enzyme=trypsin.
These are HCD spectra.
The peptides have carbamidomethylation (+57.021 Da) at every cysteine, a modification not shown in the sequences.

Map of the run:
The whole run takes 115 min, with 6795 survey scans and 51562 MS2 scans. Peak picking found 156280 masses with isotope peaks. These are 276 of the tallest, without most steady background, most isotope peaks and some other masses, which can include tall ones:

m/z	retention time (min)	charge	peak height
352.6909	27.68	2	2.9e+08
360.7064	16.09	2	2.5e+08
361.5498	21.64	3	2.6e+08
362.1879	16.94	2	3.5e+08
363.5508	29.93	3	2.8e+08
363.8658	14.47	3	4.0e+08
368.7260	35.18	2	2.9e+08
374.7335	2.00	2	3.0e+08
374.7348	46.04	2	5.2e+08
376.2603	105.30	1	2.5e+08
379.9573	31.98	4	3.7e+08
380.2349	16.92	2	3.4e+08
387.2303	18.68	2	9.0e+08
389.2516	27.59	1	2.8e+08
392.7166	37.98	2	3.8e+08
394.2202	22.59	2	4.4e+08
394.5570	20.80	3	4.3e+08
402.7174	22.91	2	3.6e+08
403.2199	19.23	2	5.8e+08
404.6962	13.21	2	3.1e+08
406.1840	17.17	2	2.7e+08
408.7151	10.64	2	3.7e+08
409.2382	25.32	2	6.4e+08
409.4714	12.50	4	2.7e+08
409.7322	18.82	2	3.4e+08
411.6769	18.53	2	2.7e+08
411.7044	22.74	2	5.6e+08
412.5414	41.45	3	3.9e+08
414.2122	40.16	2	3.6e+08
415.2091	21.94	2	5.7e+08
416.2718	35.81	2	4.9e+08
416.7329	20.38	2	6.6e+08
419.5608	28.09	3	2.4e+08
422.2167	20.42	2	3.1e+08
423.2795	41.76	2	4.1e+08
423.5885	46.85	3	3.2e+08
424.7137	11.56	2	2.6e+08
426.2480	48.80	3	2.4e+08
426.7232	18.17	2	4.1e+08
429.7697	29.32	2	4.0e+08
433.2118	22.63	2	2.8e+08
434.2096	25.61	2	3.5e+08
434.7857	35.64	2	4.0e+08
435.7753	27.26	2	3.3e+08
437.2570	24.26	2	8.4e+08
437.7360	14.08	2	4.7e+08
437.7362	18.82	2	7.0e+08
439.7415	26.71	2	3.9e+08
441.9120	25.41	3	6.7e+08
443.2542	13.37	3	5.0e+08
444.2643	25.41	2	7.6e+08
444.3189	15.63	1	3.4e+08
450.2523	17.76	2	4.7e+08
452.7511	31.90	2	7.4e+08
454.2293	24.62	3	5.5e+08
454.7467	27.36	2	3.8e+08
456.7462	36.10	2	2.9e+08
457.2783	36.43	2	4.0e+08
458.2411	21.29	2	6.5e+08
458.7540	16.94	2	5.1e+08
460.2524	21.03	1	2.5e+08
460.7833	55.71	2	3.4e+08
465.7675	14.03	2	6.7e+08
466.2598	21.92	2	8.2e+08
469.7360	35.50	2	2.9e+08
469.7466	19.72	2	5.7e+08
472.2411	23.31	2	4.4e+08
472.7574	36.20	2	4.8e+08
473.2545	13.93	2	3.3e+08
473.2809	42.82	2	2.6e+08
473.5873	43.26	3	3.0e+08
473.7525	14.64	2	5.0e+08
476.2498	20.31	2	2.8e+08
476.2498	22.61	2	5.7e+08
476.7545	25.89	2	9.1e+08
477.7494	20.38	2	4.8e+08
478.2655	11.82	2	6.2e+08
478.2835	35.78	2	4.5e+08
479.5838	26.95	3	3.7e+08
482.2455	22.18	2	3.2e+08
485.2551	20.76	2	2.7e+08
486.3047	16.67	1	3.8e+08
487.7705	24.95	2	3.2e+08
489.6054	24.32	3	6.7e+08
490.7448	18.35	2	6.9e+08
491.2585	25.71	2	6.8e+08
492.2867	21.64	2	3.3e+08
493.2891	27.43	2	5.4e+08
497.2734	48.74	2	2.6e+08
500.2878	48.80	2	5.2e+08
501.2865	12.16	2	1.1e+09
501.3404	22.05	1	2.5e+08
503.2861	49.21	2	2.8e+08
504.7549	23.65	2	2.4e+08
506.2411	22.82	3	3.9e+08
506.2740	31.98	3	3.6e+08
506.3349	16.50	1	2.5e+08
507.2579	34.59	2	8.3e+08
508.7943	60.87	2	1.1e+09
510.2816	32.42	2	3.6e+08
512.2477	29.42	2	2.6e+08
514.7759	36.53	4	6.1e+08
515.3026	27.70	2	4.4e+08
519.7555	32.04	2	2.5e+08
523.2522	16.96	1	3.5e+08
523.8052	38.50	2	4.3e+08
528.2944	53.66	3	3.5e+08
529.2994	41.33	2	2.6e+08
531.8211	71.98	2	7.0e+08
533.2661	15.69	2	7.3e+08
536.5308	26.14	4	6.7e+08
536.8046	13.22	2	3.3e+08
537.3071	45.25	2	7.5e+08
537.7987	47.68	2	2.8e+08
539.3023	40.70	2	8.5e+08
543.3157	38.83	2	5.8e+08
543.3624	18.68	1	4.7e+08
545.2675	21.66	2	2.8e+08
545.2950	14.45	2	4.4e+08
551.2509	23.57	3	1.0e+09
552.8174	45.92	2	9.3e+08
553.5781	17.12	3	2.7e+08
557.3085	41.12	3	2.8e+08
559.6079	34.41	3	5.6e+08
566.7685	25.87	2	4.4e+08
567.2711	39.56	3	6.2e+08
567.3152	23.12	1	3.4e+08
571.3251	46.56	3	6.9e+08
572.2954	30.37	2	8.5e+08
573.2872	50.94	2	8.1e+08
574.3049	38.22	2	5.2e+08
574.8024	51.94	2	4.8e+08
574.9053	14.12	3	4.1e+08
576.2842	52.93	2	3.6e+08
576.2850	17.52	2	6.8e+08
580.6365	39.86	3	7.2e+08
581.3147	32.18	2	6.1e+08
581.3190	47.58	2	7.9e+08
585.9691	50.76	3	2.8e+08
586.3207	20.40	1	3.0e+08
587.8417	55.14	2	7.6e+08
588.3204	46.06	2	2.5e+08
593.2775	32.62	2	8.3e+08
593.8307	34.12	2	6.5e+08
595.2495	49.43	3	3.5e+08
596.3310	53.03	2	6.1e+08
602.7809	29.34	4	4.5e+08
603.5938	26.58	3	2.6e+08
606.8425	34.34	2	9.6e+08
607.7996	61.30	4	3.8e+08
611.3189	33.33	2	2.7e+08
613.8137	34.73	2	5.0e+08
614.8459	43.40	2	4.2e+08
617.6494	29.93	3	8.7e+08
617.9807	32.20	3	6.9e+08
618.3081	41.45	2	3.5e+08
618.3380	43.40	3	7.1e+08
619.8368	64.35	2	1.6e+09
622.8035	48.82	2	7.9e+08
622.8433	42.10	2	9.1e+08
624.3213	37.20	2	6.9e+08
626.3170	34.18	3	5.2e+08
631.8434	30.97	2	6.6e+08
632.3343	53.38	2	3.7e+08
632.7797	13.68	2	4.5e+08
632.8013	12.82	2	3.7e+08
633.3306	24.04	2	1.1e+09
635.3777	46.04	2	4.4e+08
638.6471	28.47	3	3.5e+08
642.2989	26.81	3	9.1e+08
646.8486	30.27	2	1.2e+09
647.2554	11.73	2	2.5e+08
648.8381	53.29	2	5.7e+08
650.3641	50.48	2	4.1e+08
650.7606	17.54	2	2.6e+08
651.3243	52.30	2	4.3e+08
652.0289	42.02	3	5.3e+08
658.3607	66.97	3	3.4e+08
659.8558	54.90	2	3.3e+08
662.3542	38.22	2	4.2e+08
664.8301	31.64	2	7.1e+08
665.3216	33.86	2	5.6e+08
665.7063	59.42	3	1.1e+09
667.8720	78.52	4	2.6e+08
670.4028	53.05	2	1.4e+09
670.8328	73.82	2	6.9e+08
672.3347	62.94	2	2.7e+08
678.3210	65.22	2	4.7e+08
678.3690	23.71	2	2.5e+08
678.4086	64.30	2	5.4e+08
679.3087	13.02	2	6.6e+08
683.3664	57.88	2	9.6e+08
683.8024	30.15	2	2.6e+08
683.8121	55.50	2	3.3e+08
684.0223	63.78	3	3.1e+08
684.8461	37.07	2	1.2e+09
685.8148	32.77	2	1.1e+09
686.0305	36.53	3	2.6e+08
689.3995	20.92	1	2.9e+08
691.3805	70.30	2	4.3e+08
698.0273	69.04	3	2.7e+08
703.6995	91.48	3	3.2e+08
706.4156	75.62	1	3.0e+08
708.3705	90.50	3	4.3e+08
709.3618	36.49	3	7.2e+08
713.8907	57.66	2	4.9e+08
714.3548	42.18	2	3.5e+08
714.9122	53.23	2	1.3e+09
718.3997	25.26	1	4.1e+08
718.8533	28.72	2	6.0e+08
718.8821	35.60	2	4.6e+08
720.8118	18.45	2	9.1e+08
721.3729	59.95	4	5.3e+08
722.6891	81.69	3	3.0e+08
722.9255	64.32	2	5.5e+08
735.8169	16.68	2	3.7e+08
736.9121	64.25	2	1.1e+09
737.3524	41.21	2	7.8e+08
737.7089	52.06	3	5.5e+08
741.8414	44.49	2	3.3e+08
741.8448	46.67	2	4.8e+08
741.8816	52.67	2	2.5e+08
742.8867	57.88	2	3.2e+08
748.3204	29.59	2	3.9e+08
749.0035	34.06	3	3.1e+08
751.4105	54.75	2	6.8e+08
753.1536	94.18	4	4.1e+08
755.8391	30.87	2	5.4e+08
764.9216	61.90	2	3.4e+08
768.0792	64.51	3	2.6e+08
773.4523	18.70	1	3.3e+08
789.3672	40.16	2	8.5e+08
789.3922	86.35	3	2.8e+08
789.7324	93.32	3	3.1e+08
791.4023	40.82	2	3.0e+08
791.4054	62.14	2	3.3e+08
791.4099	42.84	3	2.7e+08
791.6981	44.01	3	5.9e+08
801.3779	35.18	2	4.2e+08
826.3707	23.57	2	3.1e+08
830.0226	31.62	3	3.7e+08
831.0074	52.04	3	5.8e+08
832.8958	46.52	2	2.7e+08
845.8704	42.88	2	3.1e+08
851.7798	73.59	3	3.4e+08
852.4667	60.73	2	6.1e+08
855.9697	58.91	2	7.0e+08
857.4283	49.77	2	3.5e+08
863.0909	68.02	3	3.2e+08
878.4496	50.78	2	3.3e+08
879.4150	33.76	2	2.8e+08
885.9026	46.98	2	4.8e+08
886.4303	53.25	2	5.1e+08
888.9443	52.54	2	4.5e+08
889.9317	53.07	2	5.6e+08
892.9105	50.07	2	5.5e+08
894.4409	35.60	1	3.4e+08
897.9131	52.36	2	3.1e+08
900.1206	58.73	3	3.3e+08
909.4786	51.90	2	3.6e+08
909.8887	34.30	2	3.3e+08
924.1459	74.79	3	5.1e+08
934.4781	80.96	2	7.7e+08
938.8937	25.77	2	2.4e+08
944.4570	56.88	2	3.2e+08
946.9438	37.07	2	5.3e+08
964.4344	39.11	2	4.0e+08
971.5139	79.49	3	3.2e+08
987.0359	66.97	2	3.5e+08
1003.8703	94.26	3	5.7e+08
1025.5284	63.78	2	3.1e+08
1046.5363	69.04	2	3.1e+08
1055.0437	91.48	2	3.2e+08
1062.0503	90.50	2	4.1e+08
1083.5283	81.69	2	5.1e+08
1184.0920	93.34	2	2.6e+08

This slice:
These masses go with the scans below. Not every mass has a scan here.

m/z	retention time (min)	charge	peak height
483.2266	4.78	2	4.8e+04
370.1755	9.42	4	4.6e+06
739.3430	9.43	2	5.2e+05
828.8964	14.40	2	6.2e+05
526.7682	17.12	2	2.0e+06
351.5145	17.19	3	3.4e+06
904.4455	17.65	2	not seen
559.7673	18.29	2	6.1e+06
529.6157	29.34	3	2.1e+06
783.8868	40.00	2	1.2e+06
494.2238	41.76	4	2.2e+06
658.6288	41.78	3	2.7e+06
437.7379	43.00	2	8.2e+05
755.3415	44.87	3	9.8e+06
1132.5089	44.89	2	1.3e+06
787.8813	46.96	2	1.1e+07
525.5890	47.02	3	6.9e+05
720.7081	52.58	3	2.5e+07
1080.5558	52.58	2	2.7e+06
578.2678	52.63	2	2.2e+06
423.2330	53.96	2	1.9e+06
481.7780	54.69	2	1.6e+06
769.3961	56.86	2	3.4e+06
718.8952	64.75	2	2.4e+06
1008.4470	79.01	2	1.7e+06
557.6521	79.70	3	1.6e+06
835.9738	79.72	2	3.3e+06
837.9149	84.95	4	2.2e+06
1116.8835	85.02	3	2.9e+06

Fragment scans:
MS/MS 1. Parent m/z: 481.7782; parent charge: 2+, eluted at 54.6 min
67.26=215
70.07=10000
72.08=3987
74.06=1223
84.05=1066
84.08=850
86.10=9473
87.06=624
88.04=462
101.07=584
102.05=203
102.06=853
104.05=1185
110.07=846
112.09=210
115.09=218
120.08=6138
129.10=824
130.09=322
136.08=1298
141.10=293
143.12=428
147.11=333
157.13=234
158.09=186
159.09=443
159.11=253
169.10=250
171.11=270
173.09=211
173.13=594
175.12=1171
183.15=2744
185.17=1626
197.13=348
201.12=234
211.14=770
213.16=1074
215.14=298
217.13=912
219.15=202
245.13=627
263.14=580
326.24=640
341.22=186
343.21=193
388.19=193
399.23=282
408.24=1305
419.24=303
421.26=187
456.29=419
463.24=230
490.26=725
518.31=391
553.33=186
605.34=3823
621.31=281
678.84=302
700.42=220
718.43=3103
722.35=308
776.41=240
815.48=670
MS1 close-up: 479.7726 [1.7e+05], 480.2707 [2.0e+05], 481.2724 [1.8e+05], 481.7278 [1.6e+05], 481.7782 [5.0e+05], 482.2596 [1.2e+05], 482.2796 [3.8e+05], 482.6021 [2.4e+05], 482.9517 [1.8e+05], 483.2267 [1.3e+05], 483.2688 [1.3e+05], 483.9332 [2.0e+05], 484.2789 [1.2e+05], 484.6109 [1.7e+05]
Likeliest peptide: FPLSVRPF (99%)
Peak annotations: 70.07 [Imm-P]; 72.08 [Imm-V]; 86.10 [Imm-L/I]; 112.09 [Imm-R-NH3]; 120.08 [Imm-F]; 173.13 [internal LS-CO]; 183.15 [internal PL-CO]; 201.12 [internal LS]; 211.14 [internal PL]; 217.13 [a2]; 245.13 [b2]; 263.14 [y2]; 343.21 [internal SVR]; 399.23 [b7++]; 408.24 [y7++]; 419.24 [y3]; 456.29 [internal LSVR]; 518.31 [y4]; 605.34 [y5]; 700.42 [b6]; 718.43 [y6]; 815.48 [y7]

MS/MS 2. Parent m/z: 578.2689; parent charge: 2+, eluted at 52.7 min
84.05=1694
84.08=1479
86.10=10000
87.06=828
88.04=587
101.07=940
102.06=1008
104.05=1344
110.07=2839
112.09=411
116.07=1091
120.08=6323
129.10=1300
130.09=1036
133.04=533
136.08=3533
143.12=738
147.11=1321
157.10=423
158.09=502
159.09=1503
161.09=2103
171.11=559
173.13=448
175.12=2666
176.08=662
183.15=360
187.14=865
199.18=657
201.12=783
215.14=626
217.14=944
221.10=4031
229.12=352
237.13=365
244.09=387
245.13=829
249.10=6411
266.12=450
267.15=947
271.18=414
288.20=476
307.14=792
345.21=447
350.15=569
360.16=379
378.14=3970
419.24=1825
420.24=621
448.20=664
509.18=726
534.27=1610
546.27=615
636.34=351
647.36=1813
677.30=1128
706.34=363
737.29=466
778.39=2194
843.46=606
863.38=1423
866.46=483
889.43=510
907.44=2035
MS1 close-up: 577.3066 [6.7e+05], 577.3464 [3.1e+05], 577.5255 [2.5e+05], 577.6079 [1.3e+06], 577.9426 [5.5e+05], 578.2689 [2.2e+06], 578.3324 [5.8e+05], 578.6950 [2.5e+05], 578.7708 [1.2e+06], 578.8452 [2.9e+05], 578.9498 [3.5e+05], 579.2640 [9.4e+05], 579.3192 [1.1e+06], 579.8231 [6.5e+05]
Likeliest peptide: (pyro)-QHEMLDMLR (99%)
Peak annotations: 84.05 [a1]; 86.10 [Imm-L/I]; 88.04 [Imm-D]; 101.07 [Imm-Q]; 102.06 [Imm-E]; 104.05 [Imm-M]; 110.07 [Imm-H]; 112.09 [Imm-R-NH3]; 158.09 [y1-NH3]; 175.12 [y1]; 201.12 [internal LD-CO]; 217.14 [internal ML-CO]; 221.10 [a2]; 229.12 [internal LD]; 245.13 [internal ML]; 249.10 [b2]; 271.18 [y2-NH3]; 288.20 [y2]; 350.15 [a3]; 360.16 [internal MLD]; 378.14 [b3]; 419.24 [y3]; 509.18 [b4]; 534.27 [y4]; 647.36 [y5]; 737.29 [b6]; 778.39 [y6]; 889.43 [y7-H2O]; 907.44 [y7]

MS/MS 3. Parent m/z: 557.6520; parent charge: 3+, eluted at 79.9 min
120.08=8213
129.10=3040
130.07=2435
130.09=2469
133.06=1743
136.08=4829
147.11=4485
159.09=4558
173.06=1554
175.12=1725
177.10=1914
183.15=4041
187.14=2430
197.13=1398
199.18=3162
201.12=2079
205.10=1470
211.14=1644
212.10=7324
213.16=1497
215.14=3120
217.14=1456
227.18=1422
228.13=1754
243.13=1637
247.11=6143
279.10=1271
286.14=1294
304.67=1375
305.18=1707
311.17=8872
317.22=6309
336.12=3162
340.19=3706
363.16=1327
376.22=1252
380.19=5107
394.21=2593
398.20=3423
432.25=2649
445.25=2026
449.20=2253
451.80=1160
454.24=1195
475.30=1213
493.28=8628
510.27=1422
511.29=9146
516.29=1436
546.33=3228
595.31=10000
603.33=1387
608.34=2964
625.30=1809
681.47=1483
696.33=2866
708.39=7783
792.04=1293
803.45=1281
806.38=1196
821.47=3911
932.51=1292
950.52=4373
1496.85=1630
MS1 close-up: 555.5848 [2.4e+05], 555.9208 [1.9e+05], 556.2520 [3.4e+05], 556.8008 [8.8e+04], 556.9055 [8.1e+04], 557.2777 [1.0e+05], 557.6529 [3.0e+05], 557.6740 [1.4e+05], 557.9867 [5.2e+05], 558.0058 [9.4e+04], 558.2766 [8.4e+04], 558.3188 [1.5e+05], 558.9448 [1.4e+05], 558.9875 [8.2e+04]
Likeliest peptide: PNVSIPIEIIYDGLK (99%)
Peak annotations: 129.10 [y1-H2O]; 130.09 [y1-NH3]; 136.08 [Imm-Y]; 147.11 [y1]; 173.06 [internal DG]; 183.15 [internal IP-CO]; 199.18 [internal II-CO]; 201.12 [internal SI]; 211.14 [internal IP]; 212.10 [b2]; 215.14 [internal IE-CO]; 227.18 [internal II]; 243.13 [internal IE]; 279.10 [internal YD]; 286.14 [internal DGL]; 311.17 [b3]; 317.22 [y3]; 336.12 [internal YDG]; 340.19 [internal PIE]; 380.19 [b4-H2O]; 398.20 [b4]; 432.25 [y4]; 449.20 [internal IYDG]; 493.28 [b5-H2O]; 511.29 [b5]; 595.31 [y5]; 608.34 [b6]; 708.39 [y6]; 821.47 [y7]; 932.51 [y8-H2O]; 950.52 [y8]

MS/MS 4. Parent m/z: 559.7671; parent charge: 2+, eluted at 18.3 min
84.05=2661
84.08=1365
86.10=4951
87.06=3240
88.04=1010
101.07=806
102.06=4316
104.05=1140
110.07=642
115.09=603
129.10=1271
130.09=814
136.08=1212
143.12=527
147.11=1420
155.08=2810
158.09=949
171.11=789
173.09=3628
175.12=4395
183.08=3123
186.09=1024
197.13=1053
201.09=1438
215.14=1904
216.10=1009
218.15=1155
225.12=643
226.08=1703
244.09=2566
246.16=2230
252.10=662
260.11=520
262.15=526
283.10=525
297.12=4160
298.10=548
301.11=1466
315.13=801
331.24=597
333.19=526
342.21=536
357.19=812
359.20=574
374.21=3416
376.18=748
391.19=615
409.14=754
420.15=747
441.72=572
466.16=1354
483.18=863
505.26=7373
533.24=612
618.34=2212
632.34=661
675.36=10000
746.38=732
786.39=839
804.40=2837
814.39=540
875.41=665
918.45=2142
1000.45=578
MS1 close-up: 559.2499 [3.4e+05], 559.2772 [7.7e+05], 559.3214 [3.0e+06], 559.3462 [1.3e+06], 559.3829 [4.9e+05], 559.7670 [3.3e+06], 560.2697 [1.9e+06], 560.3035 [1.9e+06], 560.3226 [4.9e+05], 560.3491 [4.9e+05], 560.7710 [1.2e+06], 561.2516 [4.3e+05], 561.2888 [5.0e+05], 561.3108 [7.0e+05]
Likeliest peptide: EANEGLMQAR (99%)
Peak annotations: 84.05 [Imm-E-H2O]; 86.10 [Imm-L/I]; 87.06 [Imm-N]; 101.07 [Imm-Q]; 102.06 [a1]; 104.05 [Imm-M]; 143.12 [internal GL-CO]; 158.09 [y1-NH3]; 171.11 [internal GL]; 173.09 [a2]; 175.12 [y1]; 183.08 [b2-H2O]; 186.09 [internal AN]; 201.09 [b2]; 216.10 [internal NE-CO]; 226.08 [internal NE-H2O]; 244.09 [internal NE]; 246.16 [y2]; 260.11 [internal MQ]; 283.10 [internal NEG-H2O]; 297.12 [b3-H2O]; 301.11 [internal NEG]; 315.13 [b3]; 357.19 [y3-NH3]; 374.21 [y3]; 483.18 [b5-H2O]; 505.26 [y4]; 618.34 [y5]; 675.36 [y6]; 786.39 [y7-H2O]; 804.40 [y7]; 918.45 [y8]

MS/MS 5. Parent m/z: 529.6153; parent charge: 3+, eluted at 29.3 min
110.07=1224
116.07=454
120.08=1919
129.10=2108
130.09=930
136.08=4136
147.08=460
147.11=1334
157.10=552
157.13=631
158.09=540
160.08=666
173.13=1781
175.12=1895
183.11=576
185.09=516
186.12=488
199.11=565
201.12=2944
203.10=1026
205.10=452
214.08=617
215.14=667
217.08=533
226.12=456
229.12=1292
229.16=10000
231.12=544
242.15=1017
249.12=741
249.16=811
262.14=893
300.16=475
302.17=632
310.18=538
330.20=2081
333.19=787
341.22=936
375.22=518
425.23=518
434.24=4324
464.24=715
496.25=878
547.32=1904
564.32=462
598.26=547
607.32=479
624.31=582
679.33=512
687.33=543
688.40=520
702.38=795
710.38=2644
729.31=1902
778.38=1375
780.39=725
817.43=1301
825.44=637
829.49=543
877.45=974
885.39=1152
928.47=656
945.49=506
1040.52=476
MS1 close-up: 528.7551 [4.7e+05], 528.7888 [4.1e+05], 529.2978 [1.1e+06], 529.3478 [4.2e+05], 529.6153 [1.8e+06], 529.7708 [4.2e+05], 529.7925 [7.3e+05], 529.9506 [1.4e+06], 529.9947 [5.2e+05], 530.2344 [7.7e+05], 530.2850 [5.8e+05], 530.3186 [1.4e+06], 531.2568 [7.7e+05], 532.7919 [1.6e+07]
Likeliest peptide: VEQHLNGVYITTGR (99%)
Peak annotations: 110.07 [Imm-H]; 136.08 [Imm-Y]; 158.09 [y1-NH3]; 175.12 [y1]; 201.12 [a2]; 229.12 [b2]; 333.19 [y3]; 425.23 [y8-NH3++]; 434.24 [y4]; 547.32 [y5]; 607.32 [b5]; 710.38 [y6]; 778.38 [b7]; 877.45 [b8]; 1040.52 [b9]

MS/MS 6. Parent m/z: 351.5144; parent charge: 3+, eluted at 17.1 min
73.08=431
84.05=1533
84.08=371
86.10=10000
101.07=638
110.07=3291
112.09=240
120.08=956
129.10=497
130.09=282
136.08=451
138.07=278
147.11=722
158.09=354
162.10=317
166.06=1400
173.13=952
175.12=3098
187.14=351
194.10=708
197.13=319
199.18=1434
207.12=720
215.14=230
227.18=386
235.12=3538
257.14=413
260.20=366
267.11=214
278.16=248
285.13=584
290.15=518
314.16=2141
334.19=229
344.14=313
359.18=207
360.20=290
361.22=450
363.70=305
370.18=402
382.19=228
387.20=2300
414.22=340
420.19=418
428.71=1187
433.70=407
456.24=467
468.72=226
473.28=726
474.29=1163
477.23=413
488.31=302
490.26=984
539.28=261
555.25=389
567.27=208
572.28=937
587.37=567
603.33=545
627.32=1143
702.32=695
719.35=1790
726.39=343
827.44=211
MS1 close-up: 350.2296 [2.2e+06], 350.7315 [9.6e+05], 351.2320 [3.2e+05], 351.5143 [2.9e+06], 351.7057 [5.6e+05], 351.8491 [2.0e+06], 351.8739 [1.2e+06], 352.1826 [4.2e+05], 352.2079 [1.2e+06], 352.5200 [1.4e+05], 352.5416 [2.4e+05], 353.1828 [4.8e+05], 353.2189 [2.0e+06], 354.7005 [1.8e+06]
Likeliest peptide: VPHFGQPDR (99%)
Peak annotations: 84.05 [Imm-Q-NH3]; 101.07 [Imm-Q]; 110.07 [Imm-H]; 112.09 [Imm-R-NH3]; 120.08 [Imm-F]; 158.09 [y1-NH3]; 175.12 [y1]; 194.10 [y3++]; 197.13 [b2]; 290.15 [y2]; 334.19 [b3]; 382.19 [internal PHF]; 387.20 [y3]; 420.19 [y7-NH3++]; 428.71 [y7++]; 468.72 [y8-NH3++]; 477.23 [y8++]; 567.27 [internal PHFGQ]; 572.28 [y5]; 702.32 [y6-NH3]; 719.35 [y6]

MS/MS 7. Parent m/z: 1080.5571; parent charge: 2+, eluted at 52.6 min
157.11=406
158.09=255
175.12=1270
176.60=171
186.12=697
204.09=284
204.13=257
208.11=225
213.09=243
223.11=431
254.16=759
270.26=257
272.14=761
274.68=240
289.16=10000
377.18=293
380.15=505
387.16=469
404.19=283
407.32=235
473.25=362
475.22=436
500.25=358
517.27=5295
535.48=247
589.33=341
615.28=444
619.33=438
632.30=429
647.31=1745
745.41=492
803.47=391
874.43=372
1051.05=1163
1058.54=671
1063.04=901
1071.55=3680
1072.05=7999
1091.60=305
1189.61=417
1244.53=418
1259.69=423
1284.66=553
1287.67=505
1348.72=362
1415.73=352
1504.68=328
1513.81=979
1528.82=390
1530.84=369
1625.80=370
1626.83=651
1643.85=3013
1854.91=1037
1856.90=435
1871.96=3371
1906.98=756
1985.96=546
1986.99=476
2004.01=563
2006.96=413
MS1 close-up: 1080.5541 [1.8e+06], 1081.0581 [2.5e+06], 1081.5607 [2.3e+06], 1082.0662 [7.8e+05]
Likeliest peptide: RPYTEGLGLSNVQIDLDNR (99%)
Peak annotations: 157.11 [y1-H2O]; 158.09 [y1-NH3]; 175.12 [y1]; 254.16 [b2]; 272.14 [y2-NH3]; 289.16 [y2]; 387.16 [y3-NH3]; 404.19 [y3]; 500.25 [y4-NH3]; 517.27 [y4]; 615.28 [y5-NH3]; 632.30 [y5]; 647.31 [b5]; 874.43 [b8]; 1071.55 [precursor-H2O++]; 1072.05 [precursor-NH3++]; 1287.67 [b12]; 1415.73 [b13]; 1513.81 [y14]; 1528.82 [b14]; 1626.83 [b15-NH3]; 1643.85 [b15]; 1854.91 [b17-NH3]; 1871.96 [b17]; 1906.98 [y17]; 1986.99 [y18-NH3]; 2004.01 [y18]

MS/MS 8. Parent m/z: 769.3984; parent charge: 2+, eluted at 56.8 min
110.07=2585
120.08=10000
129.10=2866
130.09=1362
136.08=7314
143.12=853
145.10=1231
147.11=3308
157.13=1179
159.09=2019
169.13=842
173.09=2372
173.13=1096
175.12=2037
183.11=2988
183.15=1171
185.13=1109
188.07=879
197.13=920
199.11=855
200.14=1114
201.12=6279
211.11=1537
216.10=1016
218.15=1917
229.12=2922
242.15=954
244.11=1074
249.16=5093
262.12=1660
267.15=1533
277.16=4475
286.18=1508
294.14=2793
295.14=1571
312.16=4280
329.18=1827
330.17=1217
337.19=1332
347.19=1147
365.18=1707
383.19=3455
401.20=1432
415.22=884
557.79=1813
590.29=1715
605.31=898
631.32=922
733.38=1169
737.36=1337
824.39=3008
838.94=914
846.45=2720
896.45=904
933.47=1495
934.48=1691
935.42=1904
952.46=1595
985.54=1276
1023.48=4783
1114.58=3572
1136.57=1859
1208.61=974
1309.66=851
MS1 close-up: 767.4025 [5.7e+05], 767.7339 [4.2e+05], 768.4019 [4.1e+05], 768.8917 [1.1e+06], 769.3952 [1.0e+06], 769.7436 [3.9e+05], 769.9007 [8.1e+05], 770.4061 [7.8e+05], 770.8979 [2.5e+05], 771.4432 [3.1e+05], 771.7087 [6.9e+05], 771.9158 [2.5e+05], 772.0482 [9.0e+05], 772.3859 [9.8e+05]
Likeliest peptide: EVTALAQSFGWEAK picked at isotope +1 (90%) / LYFPNGIQLTEDK (5%)
Peak annotations (top candidate): 120.08 [Imm-F]; 129.10 [y1-H2O]; 130.09 [y1-NH3]; 145.10 [internal TA-CO]; 147.11 [y1]; 157.13 [internal AL-CO]; 159.09 [Imm-W]; 173.09 [internal TA]; 185.13 [internal AL]; 200.14 [y2-H2O]; 201.12 [a2]; 211.11 [b2-H2O]; 216.10 [internal QS]; 218.15 [y2]; 229.12 [b2]; 244.11 [internal GW]; 286.18 [internal TAL]; 312.16 [b3-H2O]; 329.18 [y3-H2O]; 330.17 [b3]; 347.19 [y3]; 383.19 [b4-H2O]; 401.20 [b4]; 590.29 [y5]; 737.36 [y6]; 824.39 [y7]; 935.42 [y8-NH3]; 952.46 [y8]; 1023.48 [y9]; 1136.57 [y10]

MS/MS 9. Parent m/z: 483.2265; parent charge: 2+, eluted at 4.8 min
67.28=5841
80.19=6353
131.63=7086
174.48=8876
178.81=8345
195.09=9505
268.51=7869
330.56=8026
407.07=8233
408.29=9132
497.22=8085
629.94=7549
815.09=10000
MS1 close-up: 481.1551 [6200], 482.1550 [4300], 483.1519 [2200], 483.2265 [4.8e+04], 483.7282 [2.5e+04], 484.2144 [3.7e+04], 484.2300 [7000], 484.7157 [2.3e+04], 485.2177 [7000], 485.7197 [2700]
Likeliest peptide: GHASTSSYR (60%)
Peak annotations: 195.09 [b2]

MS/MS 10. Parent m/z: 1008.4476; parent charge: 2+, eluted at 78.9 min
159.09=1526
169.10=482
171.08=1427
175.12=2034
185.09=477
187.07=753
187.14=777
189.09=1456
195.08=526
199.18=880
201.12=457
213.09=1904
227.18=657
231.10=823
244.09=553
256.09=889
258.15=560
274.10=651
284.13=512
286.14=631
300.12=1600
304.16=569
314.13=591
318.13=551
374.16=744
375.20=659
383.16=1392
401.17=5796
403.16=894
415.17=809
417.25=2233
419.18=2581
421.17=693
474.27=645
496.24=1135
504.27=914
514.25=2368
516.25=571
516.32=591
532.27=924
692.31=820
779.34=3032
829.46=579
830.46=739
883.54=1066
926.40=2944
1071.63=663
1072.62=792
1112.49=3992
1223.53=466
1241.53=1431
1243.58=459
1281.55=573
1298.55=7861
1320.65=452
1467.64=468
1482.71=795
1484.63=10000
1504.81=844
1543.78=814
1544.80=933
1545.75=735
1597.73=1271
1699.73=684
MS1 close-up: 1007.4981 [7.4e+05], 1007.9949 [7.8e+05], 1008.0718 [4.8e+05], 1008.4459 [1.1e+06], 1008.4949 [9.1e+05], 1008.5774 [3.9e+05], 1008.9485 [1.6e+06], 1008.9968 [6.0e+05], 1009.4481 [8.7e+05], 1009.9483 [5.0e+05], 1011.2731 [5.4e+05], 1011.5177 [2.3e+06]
Likeliest peptide: STETIWGEWFSCDIER (99%)
Peak annotations: 159.09 [Imm-W]; 171.08 [b2-H2O]; 175.12 [y1]; 187.07 [internal GE]; 189.09 [b2]; 213.09 [internal TE-H2O]; 231.10 [internal TE]; 300.12 [b3-H2O]; 304.16 [y2]; 318.13 [b3]; 401.17 [b4-H2O]; 417.25 [y3]; 419.18 [b4]; 504.27 [a5]; 514.25 [b5-H2O]; 532.27 [b5]; 692.31 [y5]; 779.34 [y6]; 926.40 [y7]; 1112.49 [y8]; 1223.53 [y9-H2O]; 1241.53 [y9]; 1281.55 [y10-NH3]; 1298.55 [y10]; 1484.63 [b12]; 1597.73 [y12]

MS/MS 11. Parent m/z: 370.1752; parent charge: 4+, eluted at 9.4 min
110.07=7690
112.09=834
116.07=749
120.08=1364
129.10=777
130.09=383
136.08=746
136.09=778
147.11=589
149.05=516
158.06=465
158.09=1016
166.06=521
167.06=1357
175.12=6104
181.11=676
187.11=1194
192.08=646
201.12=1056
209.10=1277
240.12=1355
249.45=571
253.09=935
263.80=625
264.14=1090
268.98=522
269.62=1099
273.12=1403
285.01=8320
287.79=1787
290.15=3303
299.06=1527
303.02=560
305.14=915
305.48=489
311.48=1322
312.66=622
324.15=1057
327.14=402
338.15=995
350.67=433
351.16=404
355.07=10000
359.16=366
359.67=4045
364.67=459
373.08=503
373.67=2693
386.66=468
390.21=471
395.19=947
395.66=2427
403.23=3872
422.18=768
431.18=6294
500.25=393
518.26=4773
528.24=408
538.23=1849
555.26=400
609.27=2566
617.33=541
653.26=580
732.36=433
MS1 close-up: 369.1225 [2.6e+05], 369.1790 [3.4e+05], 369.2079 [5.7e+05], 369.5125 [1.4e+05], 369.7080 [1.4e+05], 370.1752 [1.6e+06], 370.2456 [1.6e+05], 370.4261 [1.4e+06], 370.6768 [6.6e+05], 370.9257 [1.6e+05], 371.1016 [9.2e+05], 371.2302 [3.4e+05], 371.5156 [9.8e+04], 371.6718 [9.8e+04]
Likeliest peptide: AHREDHDVDLDR (99%)
Peak annotations: 110.07 [Imm-H]; 112.09 [Imm-R-NH3]; 158.09 [y1-NH3]; 175.12 [y1]; 181.11 [a2]; 209.10 [b2]; 249.45 [b6+++]; 253.09 [internal DH]; 273.12 [y2-NH3]; 287.79 [b7+++]; 290.15 [y2]; 305.14 [b5++]; 359.16 [b9+++]; 364.67 [b6-H2O++]; 373.67 [b6++]; 403.23 [y3]; 422.18 [b7-H2O++]; 431.18 [b7++]; 500.25 [y4-H2O]; 518.26 [y4]; 538.23 [b9++]; 609.27 [b5]; 617.33 [y5]; 732.36 [y6]

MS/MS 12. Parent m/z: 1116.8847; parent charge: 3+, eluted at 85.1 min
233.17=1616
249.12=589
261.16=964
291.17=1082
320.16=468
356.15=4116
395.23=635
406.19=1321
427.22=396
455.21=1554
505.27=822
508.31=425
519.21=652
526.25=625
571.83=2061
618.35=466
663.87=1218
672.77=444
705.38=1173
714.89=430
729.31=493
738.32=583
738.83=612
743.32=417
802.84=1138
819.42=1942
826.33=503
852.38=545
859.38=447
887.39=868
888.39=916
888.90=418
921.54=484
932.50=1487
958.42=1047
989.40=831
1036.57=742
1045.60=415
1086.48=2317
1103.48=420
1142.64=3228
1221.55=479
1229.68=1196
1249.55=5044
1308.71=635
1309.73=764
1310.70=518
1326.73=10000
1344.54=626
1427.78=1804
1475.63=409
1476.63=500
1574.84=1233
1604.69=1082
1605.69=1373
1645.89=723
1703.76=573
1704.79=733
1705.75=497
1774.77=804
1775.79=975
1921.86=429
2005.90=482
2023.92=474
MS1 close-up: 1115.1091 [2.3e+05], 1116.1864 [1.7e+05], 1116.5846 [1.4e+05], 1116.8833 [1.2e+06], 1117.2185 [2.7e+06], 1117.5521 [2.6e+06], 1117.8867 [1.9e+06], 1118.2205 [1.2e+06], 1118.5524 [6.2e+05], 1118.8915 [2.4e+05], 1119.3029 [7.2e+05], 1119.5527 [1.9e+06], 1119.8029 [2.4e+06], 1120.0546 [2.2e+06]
Likeliest peptide: FIMDGWHAQYPEEVAFTPSPLLNSLVDSGK (99%)
Peak annotations: 233.17 [a2]; 249.12 [internal FT]; 261.16 [b2]; 291.17 [y3]; 320.16 [internal AFT]; 356.15 [internal PEE]; 395.23 [internal PSPL]; 406.19 [y4]; 455.21 [internal PEEV]; 505.27 [y5]; 508.31 [internal PSPLL]; 519.21 [internal YPEE]; 526.25 [internal PEEVA]; 571.83 [y11++]; 618.35 [y6]; 663.87 [y13++]; 705.38 [y7]; 729.31 [b12-H2O++]; 738.32 [b12++]; 738.83 [b12++ isotope]; 802.84 [b13++]; 819.42 [y8]; 852.38 [b14++]; 887.39 [b7]; 888.39 [b7 isotope]; 932.50 [y9]; 958.42 [b8]; 1045.60 [y10]; 1086.48 [b9]; 1142.64 [y11]; 1221.55 [a10]; 1229.68 [y12]; 1249.55 [b10]; 1308.71 [y13-H2O]; 1309.73 [y13-H2O isotope]; 1326.73 [y13]; 1427.78 [y14]; 1475.63 [b12]; 1476.63 [b12 isotope]; 1574.84 [y15]; 1604.69 [b13]; 1605.69 [b13 isotope]; 1645.89 [y16]; 1703.76 [b14]; 1774.77 [b15]; 1921.86 [b16]; 2005.90 [b17-NH3]

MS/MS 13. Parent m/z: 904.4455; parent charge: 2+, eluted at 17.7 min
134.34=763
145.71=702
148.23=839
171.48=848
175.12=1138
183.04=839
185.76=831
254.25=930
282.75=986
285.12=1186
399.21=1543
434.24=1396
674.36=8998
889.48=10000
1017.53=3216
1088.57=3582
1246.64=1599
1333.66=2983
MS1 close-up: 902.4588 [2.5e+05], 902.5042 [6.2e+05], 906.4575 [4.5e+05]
Likeliest peptide: NSTATSSAAQPSTGITGTR (90%)
Peak annotations: 175.12 [y1]; 285.12 [b3-H2O]; 434.24 [y4]; 889.48 [y9]; 1017.53 [y10]; 1088.57 [y11]; 1246.64 [y13]; 1333.66 [y14]

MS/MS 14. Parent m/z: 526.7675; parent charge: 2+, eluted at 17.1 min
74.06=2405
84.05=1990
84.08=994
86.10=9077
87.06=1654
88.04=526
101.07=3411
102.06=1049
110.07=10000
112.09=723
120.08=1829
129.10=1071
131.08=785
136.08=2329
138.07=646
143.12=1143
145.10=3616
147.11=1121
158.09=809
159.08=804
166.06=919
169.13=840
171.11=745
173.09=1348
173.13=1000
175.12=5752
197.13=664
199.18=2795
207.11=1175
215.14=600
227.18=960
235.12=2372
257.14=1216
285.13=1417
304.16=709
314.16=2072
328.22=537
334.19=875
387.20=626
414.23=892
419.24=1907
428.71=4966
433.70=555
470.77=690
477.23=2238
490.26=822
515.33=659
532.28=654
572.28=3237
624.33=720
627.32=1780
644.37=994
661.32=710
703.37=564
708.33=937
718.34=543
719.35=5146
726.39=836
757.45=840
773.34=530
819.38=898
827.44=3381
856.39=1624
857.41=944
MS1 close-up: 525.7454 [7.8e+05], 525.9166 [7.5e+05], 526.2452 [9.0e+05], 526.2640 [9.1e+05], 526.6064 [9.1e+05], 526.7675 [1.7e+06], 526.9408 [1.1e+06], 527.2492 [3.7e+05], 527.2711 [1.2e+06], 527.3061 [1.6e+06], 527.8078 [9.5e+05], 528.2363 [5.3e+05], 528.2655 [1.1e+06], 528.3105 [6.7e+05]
Same neutral mass as scan 6, in a different charge state and at about the same time. Shared peaks include that scan's b2, b3, y1, y3, y5, y6, y7++ and y8++.
Likeliest peptide: VPHFGQPDR (99%)
Peak annotations: 84.05 [Imm-Q-NH3]; 88.04 [Imm-D]; 101.07 [Imm-Q]; 110.07 [Imm-H]; 112.09 [Imm-R-NH3]; 120.08 [Imm-F]; 158.09 [y1-NH3]; 169.13 [a2]; 175.12 [y1]; 197.13 [b2]; 334.19 [b3]; 387.20 [y3]; 428.71 [y7++]; 477.23 [y8++]; 572.28 [y5]; 719.35 [y6]
Further peaks fit a co-eluting peptide: IITVHESVR, 2+, precursor 527.31. Ions: 227.18 [b2]; 328.22 [b3]; 490.26 [y4]; 627.32 [y5]; 726.39 [y6]; 827.44 [y7]

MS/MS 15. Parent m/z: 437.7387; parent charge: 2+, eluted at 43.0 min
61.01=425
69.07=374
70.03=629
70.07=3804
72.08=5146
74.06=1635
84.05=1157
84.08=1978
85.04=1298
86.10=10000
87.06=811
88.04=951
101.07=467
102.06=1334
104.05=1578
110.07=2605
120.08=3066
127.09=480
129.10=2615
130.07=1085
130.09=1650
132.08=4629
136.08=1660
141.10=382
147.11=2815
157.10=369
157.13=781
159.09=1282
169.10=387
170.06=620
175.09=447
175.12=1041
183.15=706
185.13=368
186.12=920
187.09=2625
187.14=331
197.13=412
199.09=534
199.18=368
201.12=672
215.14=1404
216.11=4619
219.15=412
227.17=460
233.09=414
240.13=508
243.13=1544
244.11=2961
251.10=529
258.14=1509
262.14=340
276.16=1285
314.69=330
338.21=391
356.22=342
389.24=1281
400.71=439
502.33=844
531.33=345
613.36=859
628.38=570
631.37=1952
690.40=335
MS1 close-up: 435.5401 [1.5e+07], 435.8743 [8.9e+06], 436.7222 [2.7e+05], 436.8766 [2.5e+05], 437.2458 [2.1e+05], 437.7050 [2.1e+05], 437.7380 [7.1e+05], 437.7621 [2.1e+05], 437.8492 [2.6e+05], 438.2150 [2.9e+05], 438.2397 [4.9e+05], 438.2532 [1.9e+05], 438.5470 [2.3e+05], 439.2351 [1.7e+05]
Likeliest peptide: GWEILEK (98%)
Peak annotations: 84.05 [Imm-E-H2O]; 84.08 [Imm-K-NH3]; 86.10 [Imm-L/I]; 102.06 [Imm-E]; 129.10 [y1-H2O]; 130.09 [y1-NH3]; 147.11 [y1]; 159.09 [Imm-W]; 216.11 [a2]; 244.11 [b2]; 258.14 [y2-H2O]; 276.16 [y2]; 338.21 [internal EIL-H2O]; 356.22 [internal EIL]; 389.24 [y3]; 400.71 [y6-NH3++]; 502.33 [y4]; 613.36 [y5-H2O]; 631.37 [y5]

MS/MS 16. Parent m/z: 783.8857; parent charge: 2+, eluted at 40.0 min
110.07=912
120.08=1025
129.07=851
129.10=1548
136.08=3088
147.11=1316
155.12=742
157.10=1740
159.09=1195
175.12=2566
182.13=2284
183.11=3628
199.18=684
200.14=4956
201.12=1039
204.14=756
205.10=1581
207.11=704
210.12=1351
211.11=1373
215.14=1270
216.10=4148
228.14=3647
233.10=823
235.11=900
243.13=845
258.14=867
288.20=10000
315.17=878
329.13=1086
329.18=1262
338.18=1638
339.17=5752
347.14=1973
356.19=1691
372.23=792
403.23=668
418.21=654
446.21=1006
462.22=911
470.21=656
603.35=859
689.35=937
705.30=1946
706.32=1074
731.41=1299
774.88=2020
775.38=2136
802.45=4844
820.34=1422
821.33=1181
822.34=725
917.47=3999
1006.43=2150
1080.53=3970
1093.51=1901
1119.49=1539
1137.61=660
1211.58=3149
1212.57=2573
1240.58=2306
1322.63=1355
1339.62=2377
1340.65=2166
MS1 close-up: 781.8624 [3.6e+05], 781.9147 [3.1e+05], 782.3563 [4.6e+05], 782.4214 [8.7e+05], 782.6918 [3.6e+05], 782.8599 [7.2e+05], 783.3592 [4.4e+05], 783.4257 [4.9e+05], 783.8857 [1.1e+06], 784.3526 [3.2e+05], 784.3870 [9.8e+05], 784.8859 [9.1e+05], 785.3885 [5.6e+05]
Likeliest peptide: QVQMYDAQTVDLR (99%)
Peak annotations: 136.08 [Imm-Y]; 175.12 [y1]; 183.11 [internal TV-H2O]; 200.14 [a2]; 201.12 [internal TV]; 210.12 [b2-H2O]; 211.11 [b2-NH3]; 228.14 [b2]; 288.20 [y2]; 329.18 [internal QTV]; 338.18 [b3-H2O]; 339.17 [b3-NH3]; 356.19 [b3]; 403.23 [y3]; 470.21 [b4-NH3]; 603.35 [y5]; 731.41 [y6]; 774.88 [precursor-H2O++]; 775.38 [precursor-NH3++]; 802.45 [y7]; 917.47 [y8]; 1080.53 [y9]; 1211.58 [y10]; 1339.62 [y11]
Further peaks fit a co-eluting peptide: MSQVLWDGGEDAEK, 2+, precursor 782.86. Ions: 147.11 [y1]; 347.14 [b3]; 446.21 [b4]; 705.30 [y7]; 820.34 [y8]

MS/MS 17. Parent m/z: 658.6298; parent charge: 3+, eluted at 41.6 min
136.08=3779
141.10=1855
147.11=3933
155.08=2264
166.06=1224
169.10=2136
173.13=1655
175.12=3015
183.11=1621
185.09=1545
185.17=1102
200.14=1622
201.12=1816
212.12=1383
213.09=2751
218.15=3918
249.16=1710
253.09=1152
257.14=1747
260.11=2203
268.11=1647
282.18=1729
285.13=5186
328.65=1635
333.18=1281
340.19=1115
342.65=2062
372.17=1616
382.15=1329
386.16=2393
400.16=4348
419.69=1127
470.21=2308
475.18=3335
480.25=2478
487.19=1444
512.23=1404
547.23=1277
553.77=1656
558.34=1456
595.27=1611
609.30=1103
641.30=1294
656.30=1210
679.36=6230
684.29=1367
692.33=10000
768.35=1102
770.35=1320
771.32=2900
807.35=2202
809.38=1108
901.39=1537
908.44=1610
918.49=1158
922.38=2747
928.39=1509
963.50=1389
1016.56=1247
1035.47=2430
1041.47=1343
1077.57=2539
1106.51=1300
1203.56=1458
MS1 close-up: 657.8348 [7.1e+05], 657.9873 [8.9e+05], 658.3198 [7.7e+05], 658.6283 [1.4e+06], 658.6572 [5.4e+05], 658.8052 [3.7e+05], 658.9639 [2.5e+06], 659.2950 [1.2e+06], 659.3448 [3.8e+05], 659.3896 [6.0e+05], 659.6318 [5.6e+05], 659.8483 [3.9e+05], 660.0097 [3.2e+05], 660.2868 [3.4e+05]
Likeliest peptide: FHDFHSPALDDPDFDAK (99%)
Peak annotations: 141.10 [internal PA-CO]; 147.11 [y1]; 169.10 [internal PA]; 185.09 [internal SP]; 200.14 [y2-H2O]; 201.12 [y2-NH3]; 213.09 [internal DP]; 218.15 [y2]; 253.09 [internal HD]; 257.14 [a2]; 282.18 [internal PAL]; 285.13 [b2]; 333.18 [y3]; 342.65 [b5++]; 372.17 [a3]; 382.15 [b3-H2O]; 386.16 [b6++]; 400.16 [b3]; 470.21 [b8++]; 475.18 [internal DPDF]; 480.25 [y4]; 487.19 [internal DFHS]; 547.23 [b4]; 595.27 [y5]; 656.30 [a5]; 684.29 [b5]; 692.33 [y6]; 771.32 [b6]; 807.35 [y7]; 922.38 [y8]; 1035.47 [y9]; 1106.51 [y10]; 1203.56 [y11]

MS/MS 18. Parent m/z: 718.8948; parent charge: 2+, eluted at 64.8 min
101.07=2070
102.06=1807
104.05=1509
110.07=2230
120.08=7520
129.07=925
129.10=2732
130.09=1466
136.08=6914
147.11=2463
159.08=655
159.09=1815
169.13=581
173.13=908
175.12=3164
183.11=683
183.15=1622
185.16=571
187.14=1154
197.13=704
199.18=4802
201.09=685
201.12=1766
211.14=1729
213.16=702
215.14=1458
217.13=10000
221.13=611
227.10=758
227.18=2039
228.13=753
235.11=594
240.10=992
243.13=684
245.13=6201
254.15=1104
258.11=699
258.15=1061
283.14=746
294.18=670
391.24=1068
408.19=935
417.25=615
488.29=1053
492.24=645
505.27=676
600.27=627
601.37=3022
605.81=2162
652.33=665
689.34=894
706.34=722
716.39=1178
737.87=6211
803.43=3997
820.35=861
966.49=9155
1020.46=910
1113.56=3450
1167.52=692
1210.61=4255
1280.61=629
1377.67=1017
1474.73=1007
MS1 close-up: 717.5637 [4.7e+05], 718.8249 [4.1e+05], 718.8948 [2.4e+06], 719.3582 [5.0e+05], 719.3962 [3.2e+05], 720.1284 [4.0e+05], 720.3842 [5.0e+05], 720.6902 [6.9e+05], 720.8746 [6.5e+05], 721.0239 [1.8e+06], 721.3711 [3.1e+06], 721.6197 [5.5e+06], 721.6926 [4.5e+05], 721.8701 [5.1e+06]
Likeliest peptide: IIPFYSDLALER (99%)
Peak annotations: 102.06 [Imm-E]; 120.08 [Imm-F]; 136.08 [Imm-Y]; 175.12 [y1]; 183.15 [internal IP-CO]; 199.18 [a2]; 211.14 [internal IP]; 215.14 [internal LE-CO]; 217.13 [internal PF-CO]; 227.18 [b2]; 243.13 [internal LE]; 245.13 [internal PF]; 408.19 [internal PFY]; 417.25 [y3]; 488.29 [y4]; 601.37 [y5]; 605.81 [y10++]; 716.39 [y6]; 803.43 [y7]; 966.49 [y8]; 1113.56 [y9]; 1210.61 [y10]

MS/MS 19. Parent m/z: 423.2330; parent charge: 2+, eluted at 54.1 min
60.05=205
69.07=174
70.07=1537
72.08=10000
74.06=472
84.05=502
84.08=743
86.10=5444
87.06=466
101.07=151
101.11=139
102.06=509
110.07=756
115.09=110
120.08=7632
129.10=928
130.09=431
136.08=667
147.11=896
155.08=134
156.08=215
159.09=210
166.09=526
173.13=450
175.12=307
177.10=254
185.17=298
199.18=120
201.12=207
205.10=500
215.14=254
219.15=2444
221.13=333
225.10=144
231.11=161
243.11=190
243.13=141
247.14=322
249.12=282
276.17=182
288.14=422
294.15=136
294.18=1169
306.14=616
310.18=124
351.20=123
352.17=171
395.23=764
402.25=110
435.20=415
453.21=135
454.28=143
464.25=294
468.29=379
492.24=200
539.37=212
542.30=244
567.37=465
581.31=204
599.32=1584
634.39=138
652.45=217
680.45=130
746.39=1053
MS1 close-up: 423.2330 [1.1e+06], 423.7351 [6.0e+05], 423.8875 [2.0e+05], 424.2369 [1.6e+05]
Likeliest peptide: VFGFTFK (99%)
Peak annotations: 72.08 [Imm-V]; 74.06 [Imm-T]; 84.08 [Imm-K-NH3]; 101.11 [Imm-K]; 120.08 [Imm-F]; 129.10 [y1-H2O]; 130.09 [y1-NH3]; 147.11 [y1]; 177.10 [internal FG-CO]; 205.10 [internal FG]; 219.15 [a2]; 221.13 [internal FT-CO]; 231.11 [internal FT-H2O]; 247.14 [b2]; 249.12 [internal FT]; 276.17 [a3]; 288.14 [internal GFT-H2O]; 294.18 [y2]; 306.14 [internal GFT]; 352.17 [internal FGF]; 395.23 [y3]; 453.21 [internal FGFT]; 542.30 [y4]; 581.31 [y5-H2O]; 599.32 [y5]; 746.39 [y6]

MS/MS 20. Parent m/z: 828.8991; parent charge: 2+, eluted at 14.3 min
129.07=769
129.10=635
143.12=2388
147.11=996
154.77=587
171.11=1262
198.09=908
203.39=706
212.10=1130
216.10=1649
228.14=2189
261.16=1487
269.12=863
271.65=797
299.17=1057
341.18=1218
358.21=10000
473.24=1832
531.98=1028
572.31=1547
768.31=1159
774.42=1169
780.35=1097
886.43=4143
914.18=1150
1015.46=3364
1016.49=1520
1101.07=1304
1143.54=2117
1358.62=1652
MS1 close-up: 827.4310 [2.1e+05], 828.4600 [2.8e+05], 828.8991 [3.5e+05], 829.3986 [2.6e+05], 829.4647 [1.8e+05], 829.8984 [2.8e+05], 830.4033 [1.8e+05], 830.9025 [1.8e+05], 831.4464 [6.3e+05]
Likeliest peptide: AVGASQQEGGAEVDPNK (99%)
Peak annotations: 129.07 [internal GA]; 129.10 [y1-H2O]; 143.12 [a2]; 147.11 [y1]; 171.11 [b2]; 198.09 [internal SQ-H2O]; 212.10 [internal PN]; 216.10 [internal SQ]; 228.14 [b3]; 261.16 [y2]; 299.17 [b4]; 341.18 [y3-NH3]; 358.21 [y3]; 473.24 [y4]; 572.31 [y5]; 886.43 [y9]; 1015.46 [y10]; 1143.54 [y11]; 1358.62 [y13]

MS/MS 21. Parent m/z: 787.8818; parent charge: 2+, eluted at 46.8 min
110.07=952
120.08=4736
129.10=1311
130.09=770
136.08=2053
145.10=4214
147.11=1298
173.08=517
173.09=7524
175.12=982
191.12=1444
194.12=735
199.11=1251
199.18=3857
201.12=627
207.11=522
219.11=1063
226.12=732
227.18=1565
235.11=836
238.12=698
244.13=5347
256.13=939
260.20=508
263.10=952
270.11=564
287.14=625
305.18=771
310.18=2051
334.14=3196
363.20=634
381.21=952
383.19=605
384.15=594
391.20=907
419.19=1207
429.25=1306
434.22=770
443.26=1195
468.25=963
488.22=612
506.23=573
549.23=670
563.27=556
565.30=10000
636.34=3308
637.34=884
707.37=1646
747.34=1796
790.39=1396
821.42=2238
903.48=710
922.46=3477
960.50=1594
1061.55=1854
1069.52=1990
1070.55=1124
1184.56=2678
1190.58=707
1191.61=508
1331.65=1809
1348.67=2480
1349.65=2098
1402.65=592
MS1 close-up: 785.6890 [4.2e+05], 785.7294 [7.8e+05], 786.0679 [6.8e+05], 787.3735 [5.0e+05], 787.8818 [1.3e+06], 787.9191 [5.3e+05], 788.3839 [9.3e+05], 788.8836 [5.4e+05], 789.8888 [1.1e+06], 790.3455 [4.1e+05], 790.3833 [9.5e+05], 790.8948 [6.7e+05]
Likeliest peptide: TAAFDFTNAAPSAYK (99%)
Peak annotations: 120.08 [Imm-F]; 129.10 [y1-H2O]; 130.09 [y1-NH3]; 136.08 [Imm-Y]; 145.10 [a2]; 147.11 [y1]; 173.09 [b2]; 191.12 [internal AF-CO]; 207.11 [internal AY-CO]; 219.11 [internal AF]; 226.12 [b3-H2O]; 235.11 [internal AY]; 238.12 [internal APS-H2O]; 244.13 [b3]; 256.13 [internal APS]; 263.10 [internal FD]; 287.14 [internal TNA]; 310.18 [y2]; 334.14 [internal AFD]; 363.20 [y3-H2O]; 381.21 [y3]; 391.20 [b4]; 419.19 [internal PSAY]; 468.25 [y4]; 488.22 [b5-H2O]; 506.23 [b5]; 565.30 [y5]; 636.34 [y6]; 707.37 [y7]; 821.42 [y8]; 922.46 [y9]; 1069.52 [y10]; 1184.56 [y11]

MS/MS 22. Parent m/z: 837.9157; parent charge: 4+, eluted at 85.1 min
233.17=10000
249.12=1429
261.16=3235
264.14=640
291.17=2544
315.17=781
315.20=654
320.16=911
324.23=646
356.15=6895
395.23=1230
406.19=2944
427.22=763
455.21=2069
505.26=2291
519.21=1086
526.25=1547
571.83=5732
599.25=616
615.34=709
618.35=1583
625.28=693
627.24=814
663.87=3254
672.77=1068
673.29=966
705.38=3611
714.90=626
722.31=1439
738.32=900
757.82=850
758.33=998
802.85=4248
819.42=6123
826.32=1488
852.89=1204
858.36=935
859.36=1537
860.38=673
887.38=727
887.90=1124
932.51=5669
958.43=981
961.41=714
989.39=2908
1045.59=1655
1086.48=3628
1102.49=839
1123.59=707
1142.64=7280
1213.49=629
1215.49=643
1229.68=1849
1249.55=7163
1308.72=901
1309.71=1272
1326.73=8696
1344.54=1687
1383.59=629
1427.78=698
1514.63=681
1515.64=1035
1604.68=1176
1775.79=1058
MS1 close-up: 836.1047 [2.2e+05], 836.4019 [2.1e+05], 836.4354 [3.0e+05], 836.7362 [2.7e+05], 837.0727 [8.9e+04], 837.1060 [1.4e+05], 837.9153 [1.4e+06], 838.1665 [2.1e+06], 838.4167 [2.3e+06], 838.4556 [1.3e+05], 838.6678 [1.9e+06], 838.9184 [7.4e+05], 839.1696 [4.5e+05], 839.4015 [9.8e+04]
The same neutral mass as scan 12, at another charge and at about the same time. Shared peaks include scan 12's y9, y10, y11, y11++, y12, y13, y13++ and y14.
Likeliest peptide: FIMDGWHAQYPEEVAFTPSPLLNSLVDSGK (99%)
Peak annotations: 233.17 [a2]; 249.12 [internal FT]; 261.16 [b2]; 291.17 [y3]; 315.17 [internal LNS]; 320.16 [internal AFT]; 324.23 [internal PLL]; 356.15 [internal PEE]; 395.23 [internal PSPL]; 406.19 [y4]; 455.21 [internal PEEV]; 505.26 [y5]; 519.21 [internal YPEE]; 526.25 [internal PEEVA]; 571.83 [y11++]; 615.34 [y12++]; 625.28 [b10++]; 663.87 [y13++]; 705.38 [y7]; 738.32 [b12++]; 802.85 [b13++]; 819.42 [y8]; 887.38 [b7]; 887.90 [b15++]; 932.51 [y9]; 958.43 [b8]; 1045.59 [y10]; 1086.48 [b9]; 1142.64 [y11]; 1229.68 [y12]; 1249.55 [b10]; 1308.72 [y13-H2O]; 1309.71 [y13-NH3]; 1326.73 [y13]; 1427.78 [y14]; 1604.68 [b13]

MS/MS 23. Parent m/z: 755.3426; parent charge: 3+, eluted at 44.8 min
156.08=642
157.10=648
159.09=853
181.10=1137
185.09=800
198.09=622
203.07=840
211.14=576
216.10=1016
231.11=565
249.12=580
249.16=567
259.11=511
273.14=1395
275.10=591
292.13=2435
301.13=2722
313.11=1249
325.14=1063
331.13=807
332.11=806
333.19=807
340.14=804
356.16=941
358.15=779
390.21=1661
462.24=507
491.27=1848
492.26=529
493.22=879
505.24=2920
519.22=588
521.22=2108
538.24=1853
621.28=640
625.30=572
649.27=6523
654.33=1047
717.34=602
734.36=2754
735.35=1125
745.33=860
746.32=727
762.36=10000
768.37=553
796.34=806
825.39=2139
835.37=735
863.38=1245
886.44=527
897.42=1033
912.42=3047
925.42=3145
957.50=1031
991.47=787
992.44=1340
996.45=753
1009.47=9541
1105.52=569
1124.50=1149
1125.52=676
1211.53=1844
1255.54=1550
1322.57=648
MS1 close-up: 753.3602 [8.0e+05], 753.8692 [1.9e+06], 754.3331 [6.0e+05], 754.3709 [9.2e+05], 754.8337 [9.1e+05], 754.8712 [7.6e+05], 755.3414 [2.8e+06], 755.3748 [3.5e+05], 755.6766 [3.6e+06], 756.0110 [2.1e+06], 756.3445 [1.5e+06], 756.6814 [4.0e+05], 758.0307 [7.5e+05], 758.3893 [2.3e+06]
Likeliest peptide: HYGYQLYQSDPSGNYTGWK (99%)
Peak annotations: 157.10 [internal PS-CO]; 159.09 [Imm-W]; 185.09 [internal PS]; 198.09 [internal QS-H2O]; 203.07 [internal SD]; 216.10 [internal QS]; 273.14 [a2]; 292.13 [internal YQ]; 301.13 [b2]; 313.11 [internal QSD-H2O]; 325.14 [b5++]; 331.13 [internal QSD]; 333.19 [y2]; 340.14 [b3-H2O]; 356.16 [internal PSGN]; 358.15 [b3]; 390.21 [y3]; 462.24 [internal GYQL]; 491.27 [y4]; 493.22 [a4]; 505.24 [y9++]; 519.22 [internal PSGNY]; 521.22 [b4]; 621.28 [a5]; 649.27 [b5]; 654.33 [y5]; 734.36 [a6]; 745.33 [b6-NH3]; 762.36 [b6]; 768.37 [y6]; 825.39 [y7]; 897.42 [a7]; 912.42 [y8]; 925.42 [b7]; 991.47 [y9-H2O]; 992.44 [y9-NH3]; 1009.47 [y9]; 1124.50 [y10]; 1211.53 [y11]; 1255.54 [b10]; 1322.57 [y12-NH3]

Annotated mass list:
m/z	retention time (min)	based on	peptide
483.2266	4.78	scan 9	GHASTSSYR (uncertain)
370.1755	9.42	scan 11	AHREDHDVDLDR
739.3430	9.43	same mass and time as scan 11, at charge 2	AHREDHDVDLDR
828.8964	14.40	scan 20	AVGASQQEGGAEVDPNK
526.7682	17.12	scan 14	VPHFGQPDR
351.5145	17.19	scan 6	VPHFGQPDR
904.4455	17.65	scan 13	NSTATSSAAQPSTGITGTR
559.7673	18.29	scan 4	EANEGLMQAR
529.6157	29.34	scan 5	VEQHLNGVYITTGR
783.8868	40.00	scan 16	QVQMYDAQTVDLR
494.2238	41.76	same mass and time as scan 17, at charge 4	FHDFHSPALDDPDFDAK
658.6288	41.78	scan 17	FHDFHSPALDDPDFDAK
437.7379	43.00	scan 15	GWEILEK
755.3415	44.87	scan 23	HYGYQLYQSDPSGNYTGWK
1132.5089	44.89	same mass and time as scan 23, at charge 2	HYGYQLYQSDPSGNYTGWK
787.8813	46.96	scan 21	TAAFDFTNAAPSAYK
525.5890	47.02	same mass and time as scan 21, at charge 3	TAAFDFTNAAPSAYK
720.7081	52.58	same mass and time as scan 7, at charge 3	RPYTEGLGLSNVQIDLDNR
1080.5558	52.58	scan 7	RPYTEGLGLSNVQIDLDNR
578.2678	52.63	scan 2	(pyro)-QHEMLDMLR
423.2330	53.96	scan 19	VFGFTFK
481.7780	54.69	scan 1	FPLSVRPF
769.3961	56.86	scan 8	EVTALAQSFGWEAK picked at isotope +1
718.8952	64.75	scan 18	IIPFYSDLALER
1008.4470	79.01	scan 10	STETIWGEWFSCDIER
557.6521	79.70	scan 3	PNVSIPIEIIYDGLK
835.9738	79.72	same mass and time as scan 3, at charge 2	PNVSIPIEIIYDGLK
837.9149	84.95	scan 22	FIMDGWHAQYPEEVAFTPSPLLNSLVDSGK
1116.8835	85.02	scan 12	FIMDGWHAQYPEEVAFTPSPLLNSLVDSGK